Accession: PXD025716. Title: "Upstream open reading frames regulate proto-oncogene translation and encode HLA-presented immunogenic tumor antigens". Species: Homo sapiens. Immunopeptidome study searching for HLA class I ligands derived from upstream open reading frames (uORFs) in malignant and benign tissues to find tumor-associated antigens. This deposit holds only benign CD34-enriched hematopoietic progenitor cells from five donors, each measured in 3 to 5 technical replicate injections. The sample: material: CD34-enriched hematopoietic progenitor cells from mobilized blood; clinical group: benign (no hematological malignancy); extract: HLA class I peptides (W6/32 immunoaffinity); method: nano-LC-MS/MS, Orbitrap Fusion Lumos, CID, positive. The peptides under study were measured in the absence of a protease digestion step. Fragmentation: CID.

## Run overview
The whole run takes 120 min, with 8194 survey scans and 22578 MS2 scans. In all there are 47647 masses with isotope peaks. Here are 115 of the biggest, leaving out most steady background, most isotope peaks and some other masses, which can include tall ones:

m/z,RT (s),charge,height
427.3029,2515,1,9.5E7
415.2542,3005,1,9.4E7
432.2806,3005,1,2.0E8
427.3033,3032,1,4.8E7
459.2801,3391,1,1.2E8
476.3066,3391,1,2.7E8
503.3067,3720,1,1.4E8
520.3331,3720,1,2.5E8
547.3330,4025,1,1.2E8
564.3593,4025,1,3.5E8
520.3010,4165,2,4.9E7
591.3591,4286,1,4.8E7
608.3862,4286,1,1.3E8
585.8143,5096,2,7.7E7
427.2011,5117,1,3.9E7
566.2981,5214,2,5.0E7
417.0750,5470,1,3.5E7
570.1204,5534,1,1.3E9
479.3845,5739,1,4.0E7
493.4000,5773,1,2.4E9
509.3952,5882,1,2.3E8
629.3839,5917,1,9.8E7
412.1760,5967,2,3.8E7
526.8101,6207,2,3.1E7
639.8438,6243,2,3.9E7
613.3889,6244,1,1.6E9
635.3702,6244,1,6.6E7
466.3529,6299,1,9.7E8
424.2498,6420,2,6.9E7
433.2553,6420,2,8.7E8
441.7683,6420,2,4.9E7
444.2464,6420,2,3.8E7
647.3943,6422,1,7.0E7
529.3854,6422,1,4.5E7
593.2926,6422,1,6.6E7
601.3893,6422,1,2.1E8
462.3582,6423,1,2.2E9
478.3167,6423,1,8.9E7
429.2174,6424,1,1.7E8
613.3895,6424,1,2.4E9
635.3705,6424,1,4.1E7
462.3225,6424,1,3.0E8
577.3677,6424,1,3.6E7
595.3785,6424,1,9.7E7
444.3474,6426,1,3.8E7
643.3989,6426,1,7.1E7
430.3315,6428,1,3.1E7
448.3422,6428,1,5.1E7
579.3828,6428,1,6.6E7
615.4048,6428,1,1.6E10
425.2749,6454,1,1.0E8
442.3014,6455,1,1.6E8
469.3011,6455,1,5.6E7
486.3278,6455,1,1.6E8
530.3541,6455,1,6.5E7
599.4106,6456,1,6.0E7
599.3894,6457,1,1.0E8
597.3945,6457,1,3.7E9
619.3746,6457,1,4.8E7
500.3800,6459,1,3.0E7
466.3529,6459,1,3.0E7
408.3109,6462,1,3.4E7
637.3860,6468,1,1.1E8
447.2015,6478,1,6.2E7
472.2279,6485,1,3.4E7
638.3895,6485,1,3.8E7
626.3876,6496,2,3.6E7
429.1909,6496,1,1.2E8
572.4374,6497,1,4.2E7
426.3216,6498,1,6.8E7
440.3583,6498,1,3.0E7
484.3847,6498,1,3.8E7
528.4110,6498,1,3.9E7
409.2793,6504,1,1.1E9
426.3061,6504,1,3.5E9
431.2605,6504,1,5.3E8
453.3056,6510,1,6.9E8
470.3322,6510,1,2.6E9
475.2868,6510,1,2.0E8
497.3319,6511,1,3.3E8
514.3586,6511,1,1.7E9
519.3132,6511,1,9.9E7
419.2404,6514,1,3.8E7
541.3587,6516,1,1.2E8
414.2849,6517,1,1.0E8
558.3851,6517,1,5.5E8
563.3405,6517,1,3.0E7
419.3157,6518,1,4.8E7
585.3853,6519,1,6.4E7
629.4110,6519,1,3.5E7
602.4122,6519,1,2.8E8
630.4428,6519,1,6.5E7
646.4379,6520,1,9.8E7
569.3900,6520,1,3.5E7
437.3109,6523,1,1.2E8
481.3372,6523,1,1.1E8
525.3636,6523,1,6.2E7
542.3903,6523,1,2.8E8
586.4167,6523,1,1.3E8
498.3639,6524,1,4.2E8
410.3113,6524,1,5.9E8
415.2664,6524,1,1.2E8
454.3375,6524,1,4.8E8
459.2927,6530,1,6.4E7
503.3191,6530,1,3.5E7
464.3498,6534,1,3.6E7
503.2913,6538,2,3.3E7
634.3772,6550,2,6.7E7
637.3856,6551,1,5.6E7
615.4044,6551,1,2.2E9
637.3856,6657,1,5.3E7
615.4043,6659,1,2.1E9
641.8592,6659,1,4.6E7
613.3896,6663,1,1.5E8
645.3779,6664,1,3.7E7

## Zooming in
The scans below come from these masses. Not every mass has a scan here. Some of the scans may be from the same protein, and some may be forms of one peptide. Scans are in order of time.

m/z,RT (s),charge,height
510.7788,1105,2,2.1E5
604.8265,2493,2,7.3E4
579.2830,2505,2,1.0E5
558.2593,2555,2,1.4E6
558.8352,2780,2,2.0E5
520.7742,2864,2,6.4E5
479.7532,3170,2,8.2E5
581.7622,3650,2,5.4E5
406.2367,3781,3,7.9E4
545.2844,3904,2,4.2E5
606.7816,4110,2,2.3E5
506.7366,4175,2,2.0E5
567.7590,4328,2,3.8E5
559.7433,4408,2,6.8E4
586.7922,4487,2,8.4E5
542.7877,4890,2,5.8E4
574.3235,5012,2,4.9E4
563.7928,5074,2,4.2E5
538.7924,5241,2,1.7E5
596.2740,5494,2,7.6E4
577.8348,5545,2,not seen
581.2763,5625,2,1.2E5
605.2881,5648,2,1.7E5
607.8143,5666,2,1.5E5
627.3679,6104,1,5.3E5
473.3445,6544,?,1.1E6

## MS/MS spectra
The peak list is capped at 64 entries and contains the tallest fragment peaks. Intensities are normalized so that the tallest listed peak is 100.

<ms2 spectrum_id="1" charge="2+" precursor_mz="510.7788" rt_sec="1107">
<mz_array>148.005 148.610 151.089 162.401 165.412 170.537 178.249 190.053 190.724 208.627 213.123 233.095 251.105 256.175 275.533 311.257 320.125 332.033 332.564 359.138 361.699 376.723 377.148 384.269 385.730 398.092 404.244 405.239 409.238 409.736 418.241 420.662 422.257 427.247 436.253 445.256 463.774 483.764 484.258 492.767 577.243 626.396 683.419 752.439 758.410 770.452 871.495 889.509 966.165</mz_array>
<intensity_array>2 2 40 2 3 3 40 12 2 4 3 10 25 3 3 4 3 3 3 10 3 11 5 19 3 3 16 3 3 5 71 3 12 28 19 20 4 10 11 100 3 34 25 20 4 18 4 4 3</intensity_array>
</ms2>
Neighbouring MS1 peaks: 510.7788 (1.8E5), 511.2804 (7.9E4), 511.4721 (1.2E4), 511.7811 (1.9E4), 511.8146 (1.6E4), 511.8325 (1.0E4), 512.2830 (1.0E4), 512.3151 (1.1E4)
Possible identities:
#1 RVKEIGSTM, probability 99%
Source protein: Histone deacetylase complex subunit SAP18 (SAP18, O00422)
Ion assignments: y2-H2O = 233.095 | y2 = 251.105 | b2 = 256.175 | y3-H2O = 320.125 | b7-H2O^2 = 376.723 | y4-H2O = 377.148 | b3 = 384.269 | b7^2 = 385.730 | b8-H2O^2 = 427.247 | b8^2 = 436.253 | b5 = 626.396 | b6 = 683.419 | b7-H2O = 752.439 | b7 = 770.452 | b8 = 871.495

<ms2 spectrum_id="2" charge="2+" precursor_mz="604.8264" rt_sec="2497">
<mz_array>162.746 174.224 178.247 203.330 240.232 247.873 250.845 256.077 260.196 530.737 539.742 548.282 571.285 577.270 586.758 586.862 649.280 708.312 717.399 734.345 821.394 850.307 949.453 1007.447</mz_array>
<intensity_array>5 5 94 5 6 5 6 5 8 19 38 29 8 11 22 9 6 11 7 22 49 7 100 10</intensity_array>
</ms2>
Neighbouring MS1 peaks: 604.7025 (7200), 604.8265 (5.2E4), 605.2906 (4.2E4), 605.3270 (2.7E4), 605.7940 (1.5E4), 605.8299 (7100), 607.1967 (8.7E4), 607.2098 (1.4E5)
Possible identities:
#1 RYQEMIQKL, probability 99%
Source protein: Sodium channel and clathrin linker 1 (SCLT1, Q96NL6)
Ion assignments: y2 = 260.196 | b4 = 577.270 | b5 = 708.312 | b6 = 821.394 | b7 = 949.453

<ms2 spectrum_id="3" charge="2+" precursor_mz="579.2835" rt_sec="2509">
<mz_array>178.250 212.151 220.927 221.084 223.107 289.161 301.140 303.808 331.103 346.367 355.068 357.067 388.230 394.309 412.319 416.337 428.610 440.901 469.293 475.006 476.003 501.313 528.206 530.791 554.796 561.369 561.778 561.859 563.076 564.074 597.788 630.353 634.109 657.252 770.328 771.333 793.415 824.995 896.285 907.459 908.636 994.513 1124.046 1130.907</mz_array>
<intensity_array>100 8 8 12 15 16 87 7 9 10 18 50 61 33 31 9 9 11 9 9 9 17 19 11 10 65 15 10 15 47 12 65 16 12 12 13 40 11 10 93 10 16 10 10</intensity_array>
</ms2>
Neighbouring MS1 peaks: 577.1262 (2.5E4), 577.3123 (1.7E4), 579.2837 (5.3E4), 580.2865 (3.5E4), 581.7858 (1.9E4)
Possible identities:
#1 SYNYEIVNR, probability 99%
Source protein: Cytoplasmic dynein 1 heavy chain 1 (DYNC1H1, Q14204)
Ion assignments: a2 = 223.107 | y2 = 289.161 | y3 = 388.230 | y4 = 501.313 | b4 = 528.206 | y5 = 630.353 | b5 = 657.252 | b6 = 770.328 | y6 = 793.415 | y7 = 907.459

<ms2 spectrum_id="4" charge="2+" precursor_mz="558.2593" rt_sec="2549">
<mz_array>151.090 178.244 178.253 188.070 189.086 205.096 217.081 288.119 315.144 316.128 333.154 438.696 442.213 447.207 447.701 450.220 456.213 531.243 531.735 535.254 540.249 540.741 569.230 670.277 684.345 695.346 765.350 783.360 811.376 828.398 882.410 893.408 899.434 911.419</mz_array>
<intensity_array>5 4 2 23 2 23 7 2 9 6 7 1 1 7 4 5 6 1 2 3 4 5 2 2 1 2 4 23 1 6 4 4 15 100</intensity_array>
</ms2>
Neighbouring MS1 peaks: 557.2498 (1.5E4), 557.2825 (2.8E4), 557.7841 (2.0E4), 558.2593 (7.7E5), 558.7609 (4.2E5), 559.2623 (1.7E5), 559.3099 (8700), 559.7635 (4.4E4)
Possible identities:
#1 SEAGSHTLQW, probability 99%
Source protein: HLA class I histocompatibility antigen, alpha chain E (HLA-E, P13747)
Ion assignments: a2 = 189.086 | y1 = 205.096 | b2 = 217.081 | b3 = 288.119 | y2-H2O = 315.144 | y2-NH3 = 316.128 | y2 = 333.154 | b9-H2O^2 = 447.207 | b9-NH3^2 = 447.701 | y8^2 = 450.220 | b9^2 = 456.213 | b6 = 569.230 | b7 = 670.277 | y5 = 684.345 | b8-H2O = 765.350 | b8 = 783.360 | y7-NH3 = 811.376 | y7 = 828.398 | y8-NH3 = 882.410 | b9-H2O = 893.408 | y8 = 899.434 | b9 = 911.419

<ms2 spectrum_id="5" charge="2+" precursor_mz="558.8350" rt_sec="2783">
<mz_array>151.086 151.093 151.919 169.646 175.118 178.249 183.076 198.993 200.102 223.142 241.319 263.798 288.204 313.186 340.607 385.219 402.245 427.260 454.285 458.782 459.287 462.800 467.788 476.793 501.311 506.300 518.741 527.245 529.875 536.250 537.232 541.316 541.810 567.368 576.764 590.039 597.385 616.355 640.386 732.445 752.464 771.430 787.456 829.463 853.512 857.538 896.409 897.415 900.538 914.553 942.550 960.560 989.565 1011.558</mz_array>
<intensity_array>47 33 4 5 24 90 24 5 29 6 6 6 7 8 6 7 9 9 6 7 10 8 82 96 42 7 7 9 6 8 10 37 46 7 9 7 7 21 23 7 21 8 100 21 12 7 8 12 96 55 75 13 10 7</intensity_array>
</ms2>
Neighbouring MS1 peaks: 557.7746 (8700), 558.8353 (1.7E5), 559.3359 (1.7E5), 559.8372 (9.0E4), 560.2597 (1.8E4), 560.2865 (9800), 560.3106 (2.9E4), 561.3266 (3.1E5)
Possible identities:
#1 AQIFRVNLR, probability 99%
Source protein: HLA class I histocompatibility antigen, alpha chain E (HLA-E, P13747)
Ion assignments: y1 = 175.118 | b2-NH3 = 183.076 | b2 = 200.102 | y2 = 288.204 | b3 = 313.186 | y3-NH3 = 385.219 | y3 = 402.245 | y7^2 = 459.287 | y4 = 501.311 | b5 = 616.355 | y5-NH3 = 640.386 | y6-NH3 = 787.456 | b7 = 829.463 | y7-NH3 = 900.538 | a8 = 914.553 | b8 = 942.550

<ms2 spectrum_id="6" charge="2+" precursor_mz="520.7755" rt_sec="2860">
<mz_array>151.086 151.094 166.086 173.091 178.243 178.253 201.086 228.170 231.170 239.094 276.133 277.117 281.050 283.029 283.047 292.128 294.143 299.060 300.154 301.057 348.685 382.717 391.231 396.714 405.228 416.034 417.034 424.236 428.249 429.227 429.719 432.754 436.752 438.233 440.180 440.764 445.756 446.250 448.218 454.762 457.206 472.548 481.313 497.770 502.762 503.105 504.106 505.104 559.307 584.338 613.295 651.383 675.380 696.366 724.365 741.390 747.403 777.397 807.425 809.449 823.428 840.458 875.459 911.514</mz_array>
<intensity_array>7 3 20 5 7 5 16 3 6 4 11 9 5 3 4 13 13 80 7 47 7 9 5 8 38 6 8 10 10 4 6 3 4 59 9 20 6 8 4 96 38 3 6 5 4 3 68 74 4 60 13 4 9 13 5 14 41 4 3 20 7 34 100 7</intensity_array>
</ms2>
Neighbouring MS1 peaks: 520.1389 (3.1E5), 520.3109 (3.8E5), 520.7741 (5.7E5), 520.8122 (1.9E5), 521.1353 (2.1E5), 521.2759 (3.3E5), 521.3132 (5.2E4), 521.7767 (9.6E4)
Possible identities:
#1 AEVKGVYQF, probability 99%
Source protein: Transmembrane emp24 domain-containing protein 3 (TMED3, Q9Y3Q3)
Ion assignments: y1 = 166.086 | a2 = 173.091 | b2 = 201.086 | internal VK = 228.170 | y2-H2O = 276.133 | y2-NH3 = 277.117 | internal YQ = 292.128 | y2 = 294.143 | b3 = 300.154 | b4 = 428.249 | b8-H2O^2 = 429.227 | b8-NH3^2 = 429.719 | b8^2 = 438.233 | y3-NH3 = 440.180 | internal GVYQ = 448.218 | y3 = 457.206 | b6 = 584.338 | y5 = 613.295 | y6-NH3 = 724.365 | y6 = 741.390 | b7 = 747.403 | y7-NH3 = 823.428 | y7 = 840.458 | b8 = 875.459
Further peaks fit a co-eluting peptide: KESTLHLVL [z=2] - y2 = 231.170 | y4 = 481.313 | b5 = 559.307 | b6 = 696.366 | b7 = 809.449 | y8 = 911.514

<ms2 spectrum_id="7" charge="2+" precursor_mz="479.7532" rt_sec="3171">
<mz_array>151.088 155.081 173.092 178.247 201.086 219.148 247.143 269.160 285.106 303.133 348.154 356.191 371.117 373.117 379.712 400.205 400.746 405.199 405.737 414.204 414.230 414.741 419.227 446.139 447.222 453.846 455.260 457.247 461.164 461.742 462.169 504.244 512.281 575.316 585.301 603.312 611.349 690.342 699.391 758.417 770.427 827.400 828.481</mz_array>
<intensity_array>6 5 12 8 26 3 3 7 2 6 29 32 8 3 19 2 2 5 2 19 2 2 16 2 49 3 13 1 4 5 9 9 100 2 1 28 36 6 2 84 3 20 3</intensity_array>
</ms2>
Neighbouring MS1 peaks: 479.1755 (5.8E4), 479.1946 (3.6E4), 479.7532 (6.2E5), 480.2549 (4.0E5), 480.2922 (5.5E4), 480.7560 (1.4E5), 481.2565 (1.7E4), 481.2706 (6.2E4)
Possible identities:
#1 AEFVGVSHL, probability 99%
Source protein: RNA-binding protein NOB1 (NOB1, Q9ULX3)
Ion assignments: a2 = 173.092 | b2 = 201.086 | internal FV-CO = 219.148 | internal FV = 247.143 | y2 = 269.160 | b3 = 348.154 | y3 = 356.191 | y7^2 = 379.712 | b8-H2O^2 = 405.199 | b8^2 = 414.204 | a4 = 419.227 | b4 = 447.222 | y4 = 455.260 | b5 = 504.244 | y5 = 512.281 | a6 = 575.316 | b6-H2O = 585.301 | b6 = 603.312 | y6 = 611.349 | b7 = 690.342 | y7 = 758.417 | b8 = 827.400

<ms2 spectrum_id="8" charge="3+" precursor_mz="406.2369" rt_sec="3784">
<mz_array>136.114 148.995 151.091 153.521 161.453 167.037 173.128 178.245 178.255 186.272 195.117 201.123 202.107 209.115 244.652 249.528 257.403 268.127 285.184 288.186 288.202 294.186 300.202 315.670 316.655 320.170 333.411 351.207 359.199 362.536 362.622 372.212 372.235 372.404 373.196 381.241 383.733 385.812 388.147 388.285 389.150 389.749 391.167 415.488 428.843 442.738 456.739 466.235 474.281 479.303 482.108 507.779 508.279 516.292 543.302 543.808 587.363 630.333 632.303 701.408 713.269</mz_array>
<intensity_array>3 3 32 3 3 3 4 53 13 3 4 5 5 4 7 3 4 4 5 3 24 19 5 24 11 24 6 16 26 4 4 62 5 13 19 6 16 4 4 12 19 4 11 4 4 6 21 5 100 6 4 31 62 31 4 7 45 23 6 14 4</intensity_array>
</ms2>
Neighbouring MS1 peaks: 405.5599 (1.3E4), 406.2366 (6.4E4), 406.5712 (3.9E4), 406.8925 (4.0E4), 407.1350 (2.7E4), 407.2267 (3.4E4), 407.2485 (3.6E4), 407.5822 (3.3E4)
Possible identities:
#1 M(+15.99)ALAARLWRL, probability 55%
#2 KLVSSDLWRI, probability 10%
Source protein: Regulator of microtubule dynamics protein 1 (RMDN1, Q96DB5), if the peptide is right
Ion assignments (best match): y2 = 288.202 | y4^2 = 294.186 | b6^2 = 315.670 | b7^2 = 372.212 | y5^2 = 372.235 | b8-NH3^2 = 456.739 | y3 = 474.281 | b9^2 = 543.302 | y4 = 587.363 | b6 = 630.333

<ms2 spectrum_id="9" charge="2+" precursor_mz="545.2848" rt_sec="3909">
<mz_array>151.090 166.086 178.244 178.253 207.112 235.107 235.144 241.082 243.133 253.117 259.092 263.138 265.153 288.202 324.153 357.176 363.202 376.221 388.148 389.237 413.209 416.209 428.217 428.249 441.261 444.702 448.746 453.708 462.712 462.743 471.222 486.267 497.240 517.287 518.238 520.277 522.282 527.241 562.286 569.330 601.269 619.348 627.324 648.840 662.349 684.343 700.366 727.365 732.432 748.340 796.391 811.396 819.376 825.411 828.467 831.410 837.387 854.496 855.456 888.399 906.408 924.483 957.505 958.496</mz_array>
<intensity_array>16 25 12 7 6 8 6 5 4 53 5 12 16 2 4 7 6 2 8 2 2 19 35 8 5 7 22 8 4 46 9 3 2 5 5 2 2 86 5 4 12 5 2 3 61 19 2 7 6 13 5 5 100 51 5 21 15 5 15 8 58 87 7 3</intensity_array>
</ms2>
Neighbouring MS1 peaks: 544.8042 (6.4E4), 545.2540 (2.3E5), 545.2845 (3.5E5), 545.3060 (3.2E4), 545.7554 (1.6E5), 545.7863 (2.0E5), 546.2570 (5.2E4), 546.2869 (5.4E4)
Possible identities:
#1 AYKDAIYVF, probability 99%
Source protein: Leucine-zipper-like transcriptional regulator 1 (LZTR1, Q8N653)
Ion assignments: y1 = 166.086 | a2 = 207.112 | b2 = 235.107 | y2 = 265.153 | b3 = 363.202 | internal IYV = 376.221 | b7^2 = 413.209 | y3 = 428.217 | internal KDAI = 428.249 | b8^2 = 462.743 | b6 = 662.349 | y6 = 727.365 | b7 = 825.411 | y7 = 855.456 | b8 = 924.483
Further peaks fit a co-eluting peptide: EEFGRFASF [z=2] - y2 = 253.117 | b2 = 259.092 | y3 = 324.153 | y4 = 471.222 | y5 = 627.324 | y6 = 684.343 | y7 = 831.410 | b7 = 837.387

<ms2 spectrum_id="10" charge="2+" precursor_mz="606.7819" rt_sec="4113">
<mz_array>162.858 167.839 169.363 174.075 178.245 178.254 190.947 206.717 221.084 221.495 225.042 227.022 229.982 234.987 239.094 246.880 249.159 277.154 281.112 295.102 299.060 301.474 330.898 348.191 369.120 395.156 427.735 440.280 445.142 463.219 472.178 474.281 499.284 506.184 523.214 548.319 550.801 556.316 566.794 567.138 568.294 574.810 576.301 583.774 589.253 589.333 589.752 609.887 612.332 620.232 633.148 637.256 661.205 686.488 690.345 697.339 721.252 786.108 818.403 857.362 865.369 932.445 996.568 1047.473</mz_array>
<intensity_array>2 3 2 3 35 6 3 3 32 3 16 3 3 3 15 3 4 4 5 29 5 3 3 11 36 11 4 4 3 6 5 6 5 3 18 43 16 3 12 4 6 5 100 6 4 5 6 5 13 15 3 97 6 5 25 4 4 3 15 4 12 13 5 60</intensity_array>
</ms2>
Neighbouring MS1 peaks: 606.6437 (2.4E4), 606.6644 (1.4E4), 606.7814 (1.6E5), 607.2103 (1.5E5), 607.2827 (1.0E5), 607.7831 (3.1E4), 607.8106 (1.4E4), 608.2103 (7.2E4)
Possible identities:
#1 IYADLNQNDF, probability 99%
Source protein: Fatty acyl-CoA reductase 2 (FAR2, Q96K12)
Ion assignments: a2 = 249.159 | b2 = 277.154 | y2 = 281.112 | b3 = 348.191 | y3 = 395.156 | b4 = 463.219 | internal NQND = 472.178 | y4-NH3 = 506.184 | y4 = 523.214 | b5 = 576.301 | y5-NH3 = 620.232 | y5 = 637.256 | b6 = 690.345 | b7 = 818.403 | y7 = 865.369 | b8 = 932.445 | b9 = 1047.473

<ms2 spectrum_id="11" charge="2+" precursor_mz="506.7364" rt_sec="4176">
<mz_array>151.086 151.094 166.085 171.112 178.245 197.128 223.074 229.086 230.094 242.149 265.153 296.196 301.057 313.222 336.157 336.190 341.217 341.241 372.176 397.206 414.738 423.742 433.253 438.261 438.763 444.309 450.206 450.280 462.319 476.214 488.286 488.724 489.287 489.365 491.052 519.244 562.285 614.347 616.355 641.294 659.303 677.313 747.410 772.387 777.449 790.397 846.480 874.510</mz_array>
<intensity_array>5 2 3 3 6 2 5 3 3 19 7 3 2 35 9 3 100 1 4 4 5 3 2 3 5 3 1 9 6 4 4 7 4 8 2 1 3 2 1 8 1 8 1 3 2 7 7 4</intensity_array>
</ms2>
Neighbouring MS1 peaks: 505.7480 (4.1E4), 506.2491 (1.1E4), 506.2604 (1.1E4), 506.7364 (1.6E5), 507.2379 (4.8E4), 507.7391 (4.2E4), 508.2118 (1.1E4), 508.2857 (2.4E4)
Possible identities:
#1 EEIFGTIGM(+15.99), probability 99%
Source protein: Protein arginine N-methyltransferase 1 (PRMT1, Q99873)
Ion assignments: y2 = 223.074 | y3 = 336.157 | b3 = 372.176 | y5-H2O = 476.214 | b4 = 519.244 | y6 = 641.294 | b6-H2O = 659.303 | b6 = 677.313 | b7-H2O = 772.387 | b7 = 790.397

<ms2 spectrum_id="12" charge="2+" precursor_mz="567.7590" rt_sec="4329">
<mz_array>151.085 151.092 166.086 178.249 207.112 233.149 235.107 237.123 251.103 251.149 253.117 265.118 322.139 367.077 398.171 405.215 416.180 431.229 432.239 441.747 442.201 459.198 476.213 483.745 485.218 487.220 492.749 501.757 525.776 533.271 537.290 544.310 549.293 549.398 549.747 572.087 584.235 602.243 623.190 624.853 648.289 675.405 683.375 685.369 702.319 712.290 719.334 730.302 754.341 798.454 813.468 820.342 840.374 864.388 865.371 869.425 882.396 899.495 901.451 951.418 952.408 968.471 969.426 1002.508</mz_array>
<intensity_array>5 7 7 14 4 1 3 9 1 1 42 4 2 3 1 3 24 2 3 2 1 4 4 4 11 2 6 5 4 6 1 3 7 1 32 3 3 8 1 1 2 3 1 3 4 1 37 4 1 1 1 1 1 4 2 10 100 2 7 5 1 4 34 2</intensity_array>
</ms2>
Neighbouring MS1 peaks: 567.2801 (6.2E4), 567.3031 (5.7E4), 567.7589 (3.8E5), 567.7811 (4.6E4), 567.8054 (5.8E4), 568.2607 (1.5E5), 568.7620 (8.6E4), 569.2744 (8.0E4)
Possible identities:
#1 QYLQDAYSF, probability 99%
Source protein: Condensin complex subunit 1 (NCAPD2, Q15021)
Ion assignments: y1 = 166.086 | y2-H2O = 235.107 | internal YS = 251.103 | y2 = 253.117 | y3-H2O = 398.171 | b3 = 405.215 | y3 = 416.180 | y4 = 487.220 | b4 = 533.271 | y5-H2O = 584.235 | y5 = 602.243 | y6-H2O = 712.290 | b6 = 719.334 | y6 = 730.302 | b7-H2O = 864.388 | b7-NH3 = 865.371 | b7 = 882.396 | b8-H2O = 951.418 | b8-NH3 = 952.408 | b8 = 969.426
Further peaks fit a co-eluting peptide: TYGEIFEKF [z=2] - b2 = 265.118 | b3 = 322.139 | y5 = 683.375 | b7 = 840.374 | b8 = 968.471

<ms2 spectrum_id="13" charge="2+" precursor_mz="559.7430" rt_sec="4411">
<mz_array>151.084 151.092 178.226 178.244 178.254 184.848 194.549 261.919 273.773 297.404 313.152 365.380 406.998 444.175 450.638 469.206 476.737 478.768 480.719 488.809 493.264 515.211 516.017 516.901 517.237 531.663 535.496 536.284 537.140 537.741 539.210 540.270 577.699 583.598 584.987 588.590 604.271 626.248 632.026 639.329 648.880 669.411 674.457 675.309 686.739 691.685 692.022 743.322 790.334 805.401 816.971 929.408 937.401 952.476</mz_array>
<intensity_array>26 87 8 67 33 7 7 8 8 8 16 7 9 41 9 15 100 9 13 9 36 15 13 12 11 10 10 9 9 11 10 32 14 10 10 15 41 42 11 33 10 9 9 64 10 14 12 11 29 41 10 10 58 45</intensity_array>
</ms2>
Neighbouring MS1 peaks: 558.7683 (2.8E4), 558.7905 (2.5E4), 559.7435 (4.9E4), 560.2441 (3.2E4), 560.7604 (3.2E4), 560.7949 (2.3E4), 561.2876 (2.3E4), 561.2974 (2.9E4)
Possible identities:
#1 QEQAFADFY, probability 90%
Source protein: Sorting nexin-2 (SNX2, O60749)
Ion assignments: y3 = 444.175 | y4 = 515.211 | b5 = 604.271 | b6 = 675.309 | b7 = 790.334 | b8 = 937.401

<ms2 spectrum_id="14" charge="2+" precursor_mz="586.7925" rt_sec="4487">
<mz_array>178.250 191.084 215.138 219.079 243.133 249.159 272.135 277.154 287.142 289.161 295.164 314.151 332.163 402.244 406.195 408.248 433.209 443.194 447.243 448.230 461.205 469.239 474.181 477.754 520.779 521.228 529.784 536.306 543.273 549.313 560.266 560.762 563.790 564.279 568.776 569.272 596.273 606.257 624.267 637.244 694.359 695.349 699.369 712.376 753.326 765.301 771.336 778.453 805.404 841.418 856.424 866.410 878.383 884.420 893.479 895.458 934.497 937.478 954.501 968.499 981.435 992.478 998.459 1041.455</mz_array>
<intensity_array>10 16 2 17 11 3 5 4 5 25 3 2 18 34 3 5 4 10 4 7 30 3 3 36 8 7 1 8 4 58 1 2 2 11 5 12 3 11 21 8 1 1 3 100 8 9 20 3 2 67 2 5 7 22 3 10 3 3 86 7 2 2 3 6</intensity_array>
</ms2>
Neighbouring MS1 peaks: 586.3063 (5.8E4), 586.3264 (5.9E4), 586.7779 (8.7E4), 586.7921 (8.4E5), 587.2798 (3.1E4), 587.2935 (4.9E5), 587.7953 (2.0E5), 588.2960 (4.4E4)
Possible identities:
#1 SMLEYFINR, probability 99%
Source protein: Fatty acyl-CoA reductase 2 (FAR2, Q96K12)
Ion assignments: a2 = 191.084 | internal LE-CO = 215.138 | b2 = 219.079 | internal LE = 243.133 | y2-NH3 = 272.135 | y2 = 289.161 | b3-H2O = 314.151 | b3 = 332.163 | y3 = 402.244 | internal LEY = 406.195 | a4 = 433.209 | b4-H2O = 443.194 | b4 = 461.205 | y7-NH3^2 = 469.239 | y7^2 = 477.754 | y8^2 = 543.273 | y4 = 549.313 | a5 = 596.273 | b5-H2O = 606.257 | b5 = 624.267 | y5-NH3 = 695.349 | y5 = 712.376 | b6-H2O = 753.326 | b6 = 771.336 | y6 = 841.418 | a7 = 856.424 | b7-H2O = 866.410 | b7 = 884.420 | y7-NH3 = 937.478 | y7 = 954.501 | b8-NH3 = 981.435 | b8 = 998.459

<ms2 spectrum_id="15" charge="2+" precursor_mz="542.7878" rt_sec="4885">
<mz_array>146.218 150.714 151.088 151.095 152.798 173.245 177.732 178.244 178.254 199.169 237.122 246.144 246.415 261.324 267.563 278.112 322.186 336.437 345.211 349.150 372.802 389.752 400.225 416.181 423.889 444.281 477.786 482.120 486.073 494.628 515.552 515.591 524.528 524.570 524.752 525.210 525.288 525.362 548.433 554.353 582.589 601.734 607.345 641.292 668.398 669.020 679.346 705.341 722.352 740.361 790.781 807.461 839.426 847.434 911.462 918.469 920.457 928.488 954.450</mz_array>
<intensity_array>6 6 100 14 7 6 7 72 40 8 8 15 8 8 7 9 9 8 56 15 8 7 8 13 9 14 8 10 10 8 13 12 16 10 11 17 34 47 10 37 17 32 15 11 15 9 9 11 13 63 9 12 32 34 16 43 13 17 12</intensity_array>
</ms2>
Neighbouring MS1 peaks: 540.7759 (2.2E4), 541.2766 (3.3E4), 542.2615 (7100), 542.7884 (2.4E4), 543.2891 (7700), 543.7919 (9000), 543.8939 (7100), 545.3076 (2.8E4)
Possible identities:
#1 NYTVYVVNI, probability 99%
Source protein: Adhesion G-protein coupled receptor G6 (ADGRG6, Q86SQ4)
Ion assignments: y2 = 246.144 | b2 = 278.112 | y3 = 345.211 | y4 = 444.281 | y5 = 607.345 | b5 = 641.292 | b6-H2O = 722.352 | b6 = 740.361 | y7 = 807.461 | b7 = 839.426

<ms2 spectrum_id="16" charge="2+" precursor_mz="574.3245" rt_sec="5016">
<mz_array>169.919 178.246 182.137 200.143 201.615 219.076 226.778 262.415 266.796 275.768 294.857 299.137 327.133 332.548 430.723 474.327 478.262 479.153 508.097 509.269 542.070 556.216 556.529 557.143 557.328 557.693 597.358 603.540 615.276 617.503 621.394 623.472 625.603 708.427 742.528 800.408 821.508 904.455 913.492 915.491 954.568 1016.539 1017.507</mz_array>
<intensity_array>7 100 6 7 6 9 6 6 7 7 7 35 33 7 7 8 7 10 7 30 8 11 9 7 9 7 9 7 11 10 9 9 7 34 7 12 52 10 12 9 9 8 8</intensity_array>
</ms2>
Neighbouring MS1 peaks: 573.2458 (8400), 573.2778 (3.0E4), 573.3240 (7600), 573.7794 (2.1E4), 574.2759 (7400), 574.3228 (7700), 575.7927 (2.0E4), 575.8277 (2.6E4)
Possible identities:
#1 YYISFLKTL, probability 99%
Source protein: Protein CLEC16A (CLEC16A, Q2KHT3)
Ion assignments: a2 = 299.137 | b2 = 327.133 | y4 = 474.327 | y5 = 621.394 | y6 = 708.427 | y7 = 821.508 | b7 = 915.491 | b8 = 1016.539

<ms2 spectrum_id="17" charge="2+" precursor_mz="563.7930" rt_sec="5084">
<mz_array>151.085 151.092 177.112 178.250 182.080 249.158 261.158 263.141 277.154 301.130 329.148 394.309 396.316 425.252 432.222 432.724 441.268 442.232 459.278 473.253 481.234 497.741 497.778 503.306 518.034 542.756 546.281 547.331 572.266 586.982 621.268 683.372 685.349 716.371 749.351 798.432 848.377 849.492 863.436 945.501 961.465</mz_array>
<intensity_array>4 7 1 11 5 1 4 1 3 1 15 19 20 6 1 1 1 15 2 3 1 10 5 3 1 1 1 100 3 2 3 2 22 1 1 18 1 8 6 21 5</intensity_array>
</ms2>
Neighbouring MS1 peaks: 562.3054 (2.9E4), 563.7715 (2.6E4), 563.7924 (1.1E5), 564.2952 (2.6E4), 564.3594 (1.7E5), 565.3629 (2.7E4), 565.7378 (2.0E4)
Possible identities:
#1 SEVQQILFY, probability 80%
#2 TAVADNLLFY, probability 15%
Source protein: Diacylglycerol kinase delta (DGKD, Q16760), if the peptide is right
Ion assignments (best match): y1 = 182.080 | y2 = 329.148 | y3 = 442.232 | b5 = 572.266 | y5 = 683.372 | b6 = 685.349 | b7 = 798.432 | b8 = 945.501

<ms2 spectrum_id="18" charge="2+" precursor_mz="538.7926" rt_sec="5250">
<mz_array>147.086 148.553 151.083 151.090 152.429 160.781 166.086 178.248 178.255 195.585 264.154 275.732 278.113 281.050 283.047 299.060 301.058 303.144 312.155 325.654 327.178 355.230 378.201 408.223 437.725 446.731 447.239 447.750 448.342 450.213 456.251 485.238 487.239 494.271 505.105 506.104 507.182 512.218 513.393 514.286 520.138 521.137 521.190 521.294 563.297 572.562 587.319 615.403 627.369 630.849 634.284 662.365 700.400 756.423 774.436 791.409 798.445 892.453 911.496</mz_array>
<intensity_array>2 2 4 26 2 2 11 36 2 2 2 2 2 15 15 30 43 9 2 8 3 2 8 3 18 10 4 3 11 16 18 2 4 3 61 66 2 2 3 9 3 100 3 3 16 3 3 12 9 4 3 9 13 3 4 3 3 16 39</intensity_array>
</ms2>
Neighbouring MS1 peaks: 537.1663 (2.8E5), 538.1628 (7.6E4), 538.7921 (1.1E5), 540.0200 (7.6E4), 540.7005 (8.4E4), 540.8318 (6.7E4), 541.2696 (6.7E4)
Possible identities:
#1 ALTEVLFHF, probability 99%
Source protein: COMM domain-containing protein 7 (COMMD7, Q86VX2)
Ion assignments: y1 = 166.086 | y2 = 303.144 | y7-H2O^2 = 437.725 | y7^2 = 446.731 | y3 = 450.213 | b8^2 = 456.251 | y8-H2O^2 = 494.271 | b5 = 514.286 | y4 = 563.297 | b6 = 627.369 | y5 = 662.365 | b7-H2O = 756.423 | b7 = 774.436 | y6 = 791.409 | y7 = 892.453 | b8 = 911.496

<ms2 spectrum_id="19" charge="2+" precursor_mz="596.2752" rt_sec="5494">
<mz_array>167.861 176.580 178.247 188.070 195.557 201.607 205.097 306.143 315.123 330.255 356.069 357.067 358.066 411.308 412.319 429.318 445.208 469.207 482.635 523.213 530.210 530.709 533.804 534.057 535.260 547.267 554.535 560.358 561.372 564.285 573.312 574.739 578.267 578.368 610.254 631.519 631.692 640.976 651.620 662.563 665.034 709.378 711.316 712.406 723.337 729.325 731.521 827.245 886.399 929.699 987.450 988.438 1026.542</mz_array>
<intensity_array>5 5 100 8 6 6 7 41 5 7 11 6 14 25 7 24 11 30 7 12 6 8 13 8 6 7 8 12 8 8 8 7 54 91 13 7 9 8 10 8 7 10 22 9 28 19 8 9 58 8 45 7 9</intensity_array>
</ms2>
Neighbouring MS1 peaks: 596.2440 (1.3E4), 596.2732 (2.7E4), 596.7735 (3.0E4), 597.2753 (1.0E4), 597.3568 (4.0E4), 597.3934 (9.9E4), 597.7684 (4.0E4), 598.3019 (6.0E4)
Possible identities:
#1 EYAVM(+15.99)LYTW, probability 99%
Source protein: Cytoplasmic FMR1-interacting protein 1 (CYFIP1, Q7L576) (or a close relative)
Ion assignments: y1 = 205.097 | y2 = 306.143 | b4-H2O = 445.208 | y3 = 469.207 | y4-H2O = 564.285 | b5 = 610.254 | y5-H2O = 711.316 | b6 = 723.337 | y5 = 729.325 | b7 = 886.399 | b8 = 987.450

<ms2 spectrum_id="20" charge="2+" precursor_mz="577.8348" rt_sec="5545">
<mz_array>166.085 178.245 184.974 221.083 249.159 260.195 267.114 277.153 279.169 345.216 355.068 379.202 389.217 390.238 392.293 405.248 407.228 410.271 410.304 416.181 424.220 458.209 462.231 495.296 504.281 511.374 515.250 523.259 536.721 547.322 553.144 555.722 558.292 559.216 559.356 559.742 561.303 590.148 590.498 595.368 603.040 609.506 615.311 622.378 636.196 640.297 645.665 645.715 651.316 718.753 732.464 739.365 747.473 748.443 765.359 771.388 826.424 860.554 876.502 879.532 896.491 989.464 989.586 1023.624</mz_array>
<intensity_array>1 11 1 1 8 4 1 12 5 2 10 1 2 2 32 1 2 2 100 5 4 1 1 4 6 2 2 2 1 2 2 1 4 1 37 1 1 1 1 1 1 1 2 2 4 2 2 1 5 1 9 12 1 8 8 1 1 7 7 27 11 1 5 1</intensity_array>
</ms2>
Possible identities:
#1 MYLKLVQLF, probability 90%
Source protein: Fanconi anemia group A protein (FANCA, O15360)
Ion assignments: y1 = 166.085 | a2 = 267.114 | y2 = 279.169 | y3-H2O = 389.217 | y3 = 407.228 | b8^2 = 495.296 | y6 = 747.473 | b6 = 748.443 | y7 = 860.554 | b7 = 876.502 | b8 = 989.586 | y8 = 1023.624
Further peaks fit a co-eluting peptide: IYFPYVLKI [z=2] - y2 = 260.195 | b2 = 277.153 | b3 = 424.220 | y6 = 732.464 | y7 = 879.532 | b7 = 896.491

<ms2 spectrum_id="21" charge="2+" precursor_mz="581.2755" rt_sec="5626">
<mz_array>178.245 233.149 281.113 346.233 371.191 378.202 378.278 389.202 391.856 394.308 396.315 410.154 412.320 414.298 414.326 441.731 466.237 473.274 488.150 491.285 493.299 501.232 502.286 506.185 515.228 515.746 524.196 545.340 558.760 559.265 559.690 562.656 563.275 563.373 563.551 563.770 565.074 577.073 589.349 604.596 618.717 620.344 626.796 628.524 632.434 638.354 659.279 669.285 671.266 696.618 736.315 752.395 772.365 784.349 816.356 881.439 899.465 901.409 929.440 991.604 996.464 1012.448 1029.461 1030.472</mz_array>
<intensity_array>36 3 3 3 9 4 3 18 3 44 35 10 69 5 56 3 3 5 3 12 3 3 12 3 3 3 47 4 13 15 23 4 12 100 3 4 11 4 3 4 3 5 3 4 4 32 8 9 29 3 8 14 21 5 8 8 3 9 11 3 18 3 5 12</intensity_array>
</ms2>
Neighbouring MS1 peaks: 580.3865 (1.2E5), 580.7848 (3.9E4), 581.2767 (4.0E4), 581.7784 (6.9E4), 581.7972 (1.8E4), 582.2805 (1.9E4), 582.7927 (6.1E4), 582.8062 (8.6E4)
Possible identities:
#1 IYTIFNEDF, probability 99%
Source protein: 5-hydroxytryptamine receptor 1F (HTR1F, P30939)
Ion assignments: y2 = 281.113 | b3 = 378.202 | y3 = 410.154 | b4-H2O = 473.274 | b4 = 491.285 | y4-H2O = 506.185 | y4 = 524.196 | b5-H2O = 620.344 | b5 = 638.354 | y5 = 671.266 | b6 = 752.395 | y6 = 784.349 | b7 = 881.439 | b8 = 996.464

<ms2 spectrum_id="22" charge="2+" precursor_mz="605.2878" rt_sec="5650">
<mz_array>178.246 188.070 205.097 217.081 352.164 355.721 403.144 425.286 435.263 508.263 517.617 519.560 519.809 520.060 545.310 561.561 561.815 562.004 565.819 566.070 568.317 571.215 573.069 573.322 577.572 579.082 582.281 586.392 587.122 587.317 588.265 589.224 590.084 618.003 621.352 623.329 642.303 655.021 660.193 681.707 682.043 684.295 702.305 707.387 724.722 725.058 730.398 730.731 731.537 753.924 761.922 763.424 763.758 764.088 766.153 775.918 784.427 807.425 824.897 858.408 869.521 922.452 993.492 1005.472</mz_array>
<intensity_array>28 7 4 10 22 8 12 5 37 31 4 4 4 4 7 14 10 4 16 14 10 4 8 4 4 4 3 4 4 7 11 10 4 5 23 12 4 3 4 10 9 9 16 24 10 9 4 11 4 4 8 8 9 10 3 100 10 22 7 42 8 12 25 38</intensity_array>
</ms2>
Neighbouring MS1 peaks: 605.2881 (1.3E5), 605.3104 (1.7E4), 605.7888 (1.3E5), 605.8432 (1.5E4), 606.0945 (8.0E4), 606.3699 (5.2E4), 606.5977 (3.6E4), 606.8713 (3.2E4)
Possible identities:
#1 SEADWLRFW, probability 99%
Source protein: Zinc finger transcription factor Trps1 (TRPS1, Q9UHF7)
Ion assignments: y1 = 205.097 | b2 = 217.081 | y2 = 352.164 | b4 = 403.144 | y3 = 508.263 | b5-H2O = 571.215 | b5 = 589.224 | y4 = 621.352 | b6-H2O = 684.295 | b6 = 702.305 | y5 = 807.425 | b7 = 858.408 | y6 = 922.452 | y7 = 993.492 | b8 = 1005.472

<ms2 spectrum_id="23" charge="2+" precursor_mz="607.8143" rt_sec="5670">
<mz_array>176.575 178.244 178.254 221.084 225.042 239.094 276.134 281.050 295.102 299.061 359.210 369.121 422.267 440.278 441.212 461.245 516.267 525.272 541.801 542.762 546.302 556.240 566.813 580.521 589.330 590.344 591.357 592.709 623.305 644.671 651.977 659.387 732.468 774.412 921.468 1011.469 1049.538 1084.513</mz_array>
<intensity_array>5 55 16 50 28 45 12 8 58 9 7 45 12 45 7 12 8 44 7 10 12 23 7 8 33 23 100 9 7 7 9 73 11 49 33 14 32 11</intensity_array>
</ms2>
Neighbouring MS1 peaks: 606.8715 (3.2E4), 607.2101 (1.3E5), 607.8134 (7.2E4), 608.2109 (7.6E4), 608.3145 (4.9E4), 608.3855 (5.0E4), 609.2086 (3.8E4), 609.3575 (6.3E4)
Possible identities:
#1 REFLLDFQF, probability 99%
Source protein: Eukaryotic translation initiation factor 4 gamma 3 (EIF4G3, O43432)
Ion assignments: y2-H2O = 276.134 | y3 = 441.212 | b7^2 = 461.245 | b8-H2O^2 = 516.267 | b8^2 = 525.272 | b4 = 546.302 | y4 = 556.240 | b5 = 659.387 | b6 = 774.412 | b7 = 921.468 | b8 = 1049.538

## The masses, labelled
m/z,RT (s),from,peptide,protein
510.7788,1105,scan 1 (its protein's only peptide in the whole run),RVKEIGSTM,SAP18 (rests on one peptide)
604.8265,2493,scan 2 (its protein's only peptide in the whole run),RYQEMIQKL,SCLT1 (rests on one peptide)
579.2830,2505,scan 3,SYNYEIVNR,DYNC1H1
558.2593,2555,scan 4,SEAGSHTLQW,HLA-E
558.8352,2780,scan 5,AQIFRVNLR,HLA-E
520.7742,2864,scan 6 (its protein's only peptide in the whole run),AEVKGVYQF,TMED3 (rests on one peptide)
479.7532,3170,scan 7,AEFVGVSHL,NOB1
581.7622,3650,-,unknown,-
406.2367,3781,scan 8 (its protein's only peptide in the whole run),M(+15.99)ALAARLWRL (uncertain),"RMDN1, if the peptide is right (rests on one peptide)"
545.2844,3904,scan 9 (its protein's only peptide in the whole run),AYKDAIYVF,LZTR1 (rests on one peptide)
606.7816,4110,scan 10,IYADLNQNDF,FAR2
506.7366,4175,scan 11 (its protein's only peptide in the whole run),EEIFGTIGM(+15.99),PRMT1 (rests on one peptide)
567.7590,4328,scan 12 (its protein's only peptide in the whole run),QYLQDAYSF,NCAPD2 (rests on one peptide)
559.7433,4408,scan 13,QEQAFADFY,SNX2
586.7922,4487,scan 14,SMLEYFINR,FAR2
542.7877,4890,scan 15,NYTVYVVNI,ADGRG6
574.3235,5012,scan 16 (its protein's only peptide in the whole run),YYISFLKTL,CLEC16A (rests on one peptide)
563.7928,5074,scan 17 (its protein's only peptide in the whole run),SEVQQILFY (uncertain),"DGKD, if the peptide is right (rests on one peptide)"
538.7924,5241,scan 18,ALTEVLFHF,COMMD7
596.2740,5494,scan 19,EYAVM(+15.99)LYTW,CYFIP1 (or a close relative)
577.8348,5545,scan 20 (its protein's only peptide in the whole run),MYLKLVQLF,FANCA (rests on one peptide)
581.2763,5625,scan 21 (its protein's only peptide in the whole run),IYTIFNEDF,HTR1F (rests on one peptide)
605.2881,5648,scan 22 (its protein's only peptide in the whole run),SEADWLRFW,TRPS1 (rests on one peptide)
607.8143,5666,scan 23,REFLLDFQF,EIF4G3
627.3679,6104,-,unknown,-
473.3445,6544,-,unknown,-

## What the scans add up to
- Scans 4 and 5: 2 peptides of HLA class I histocompatibility antigen, alpha chain E (HLA-E, P13747). These scans cover residues 92-100 and 109-118 of its 358 residues.
- Scans 10 and 14: 2 peptides of Fatty acyl-CoA reductase 2 (FAR2, Q96K12). These scans cover residues 82-91 and 389-397 of its 515 residues.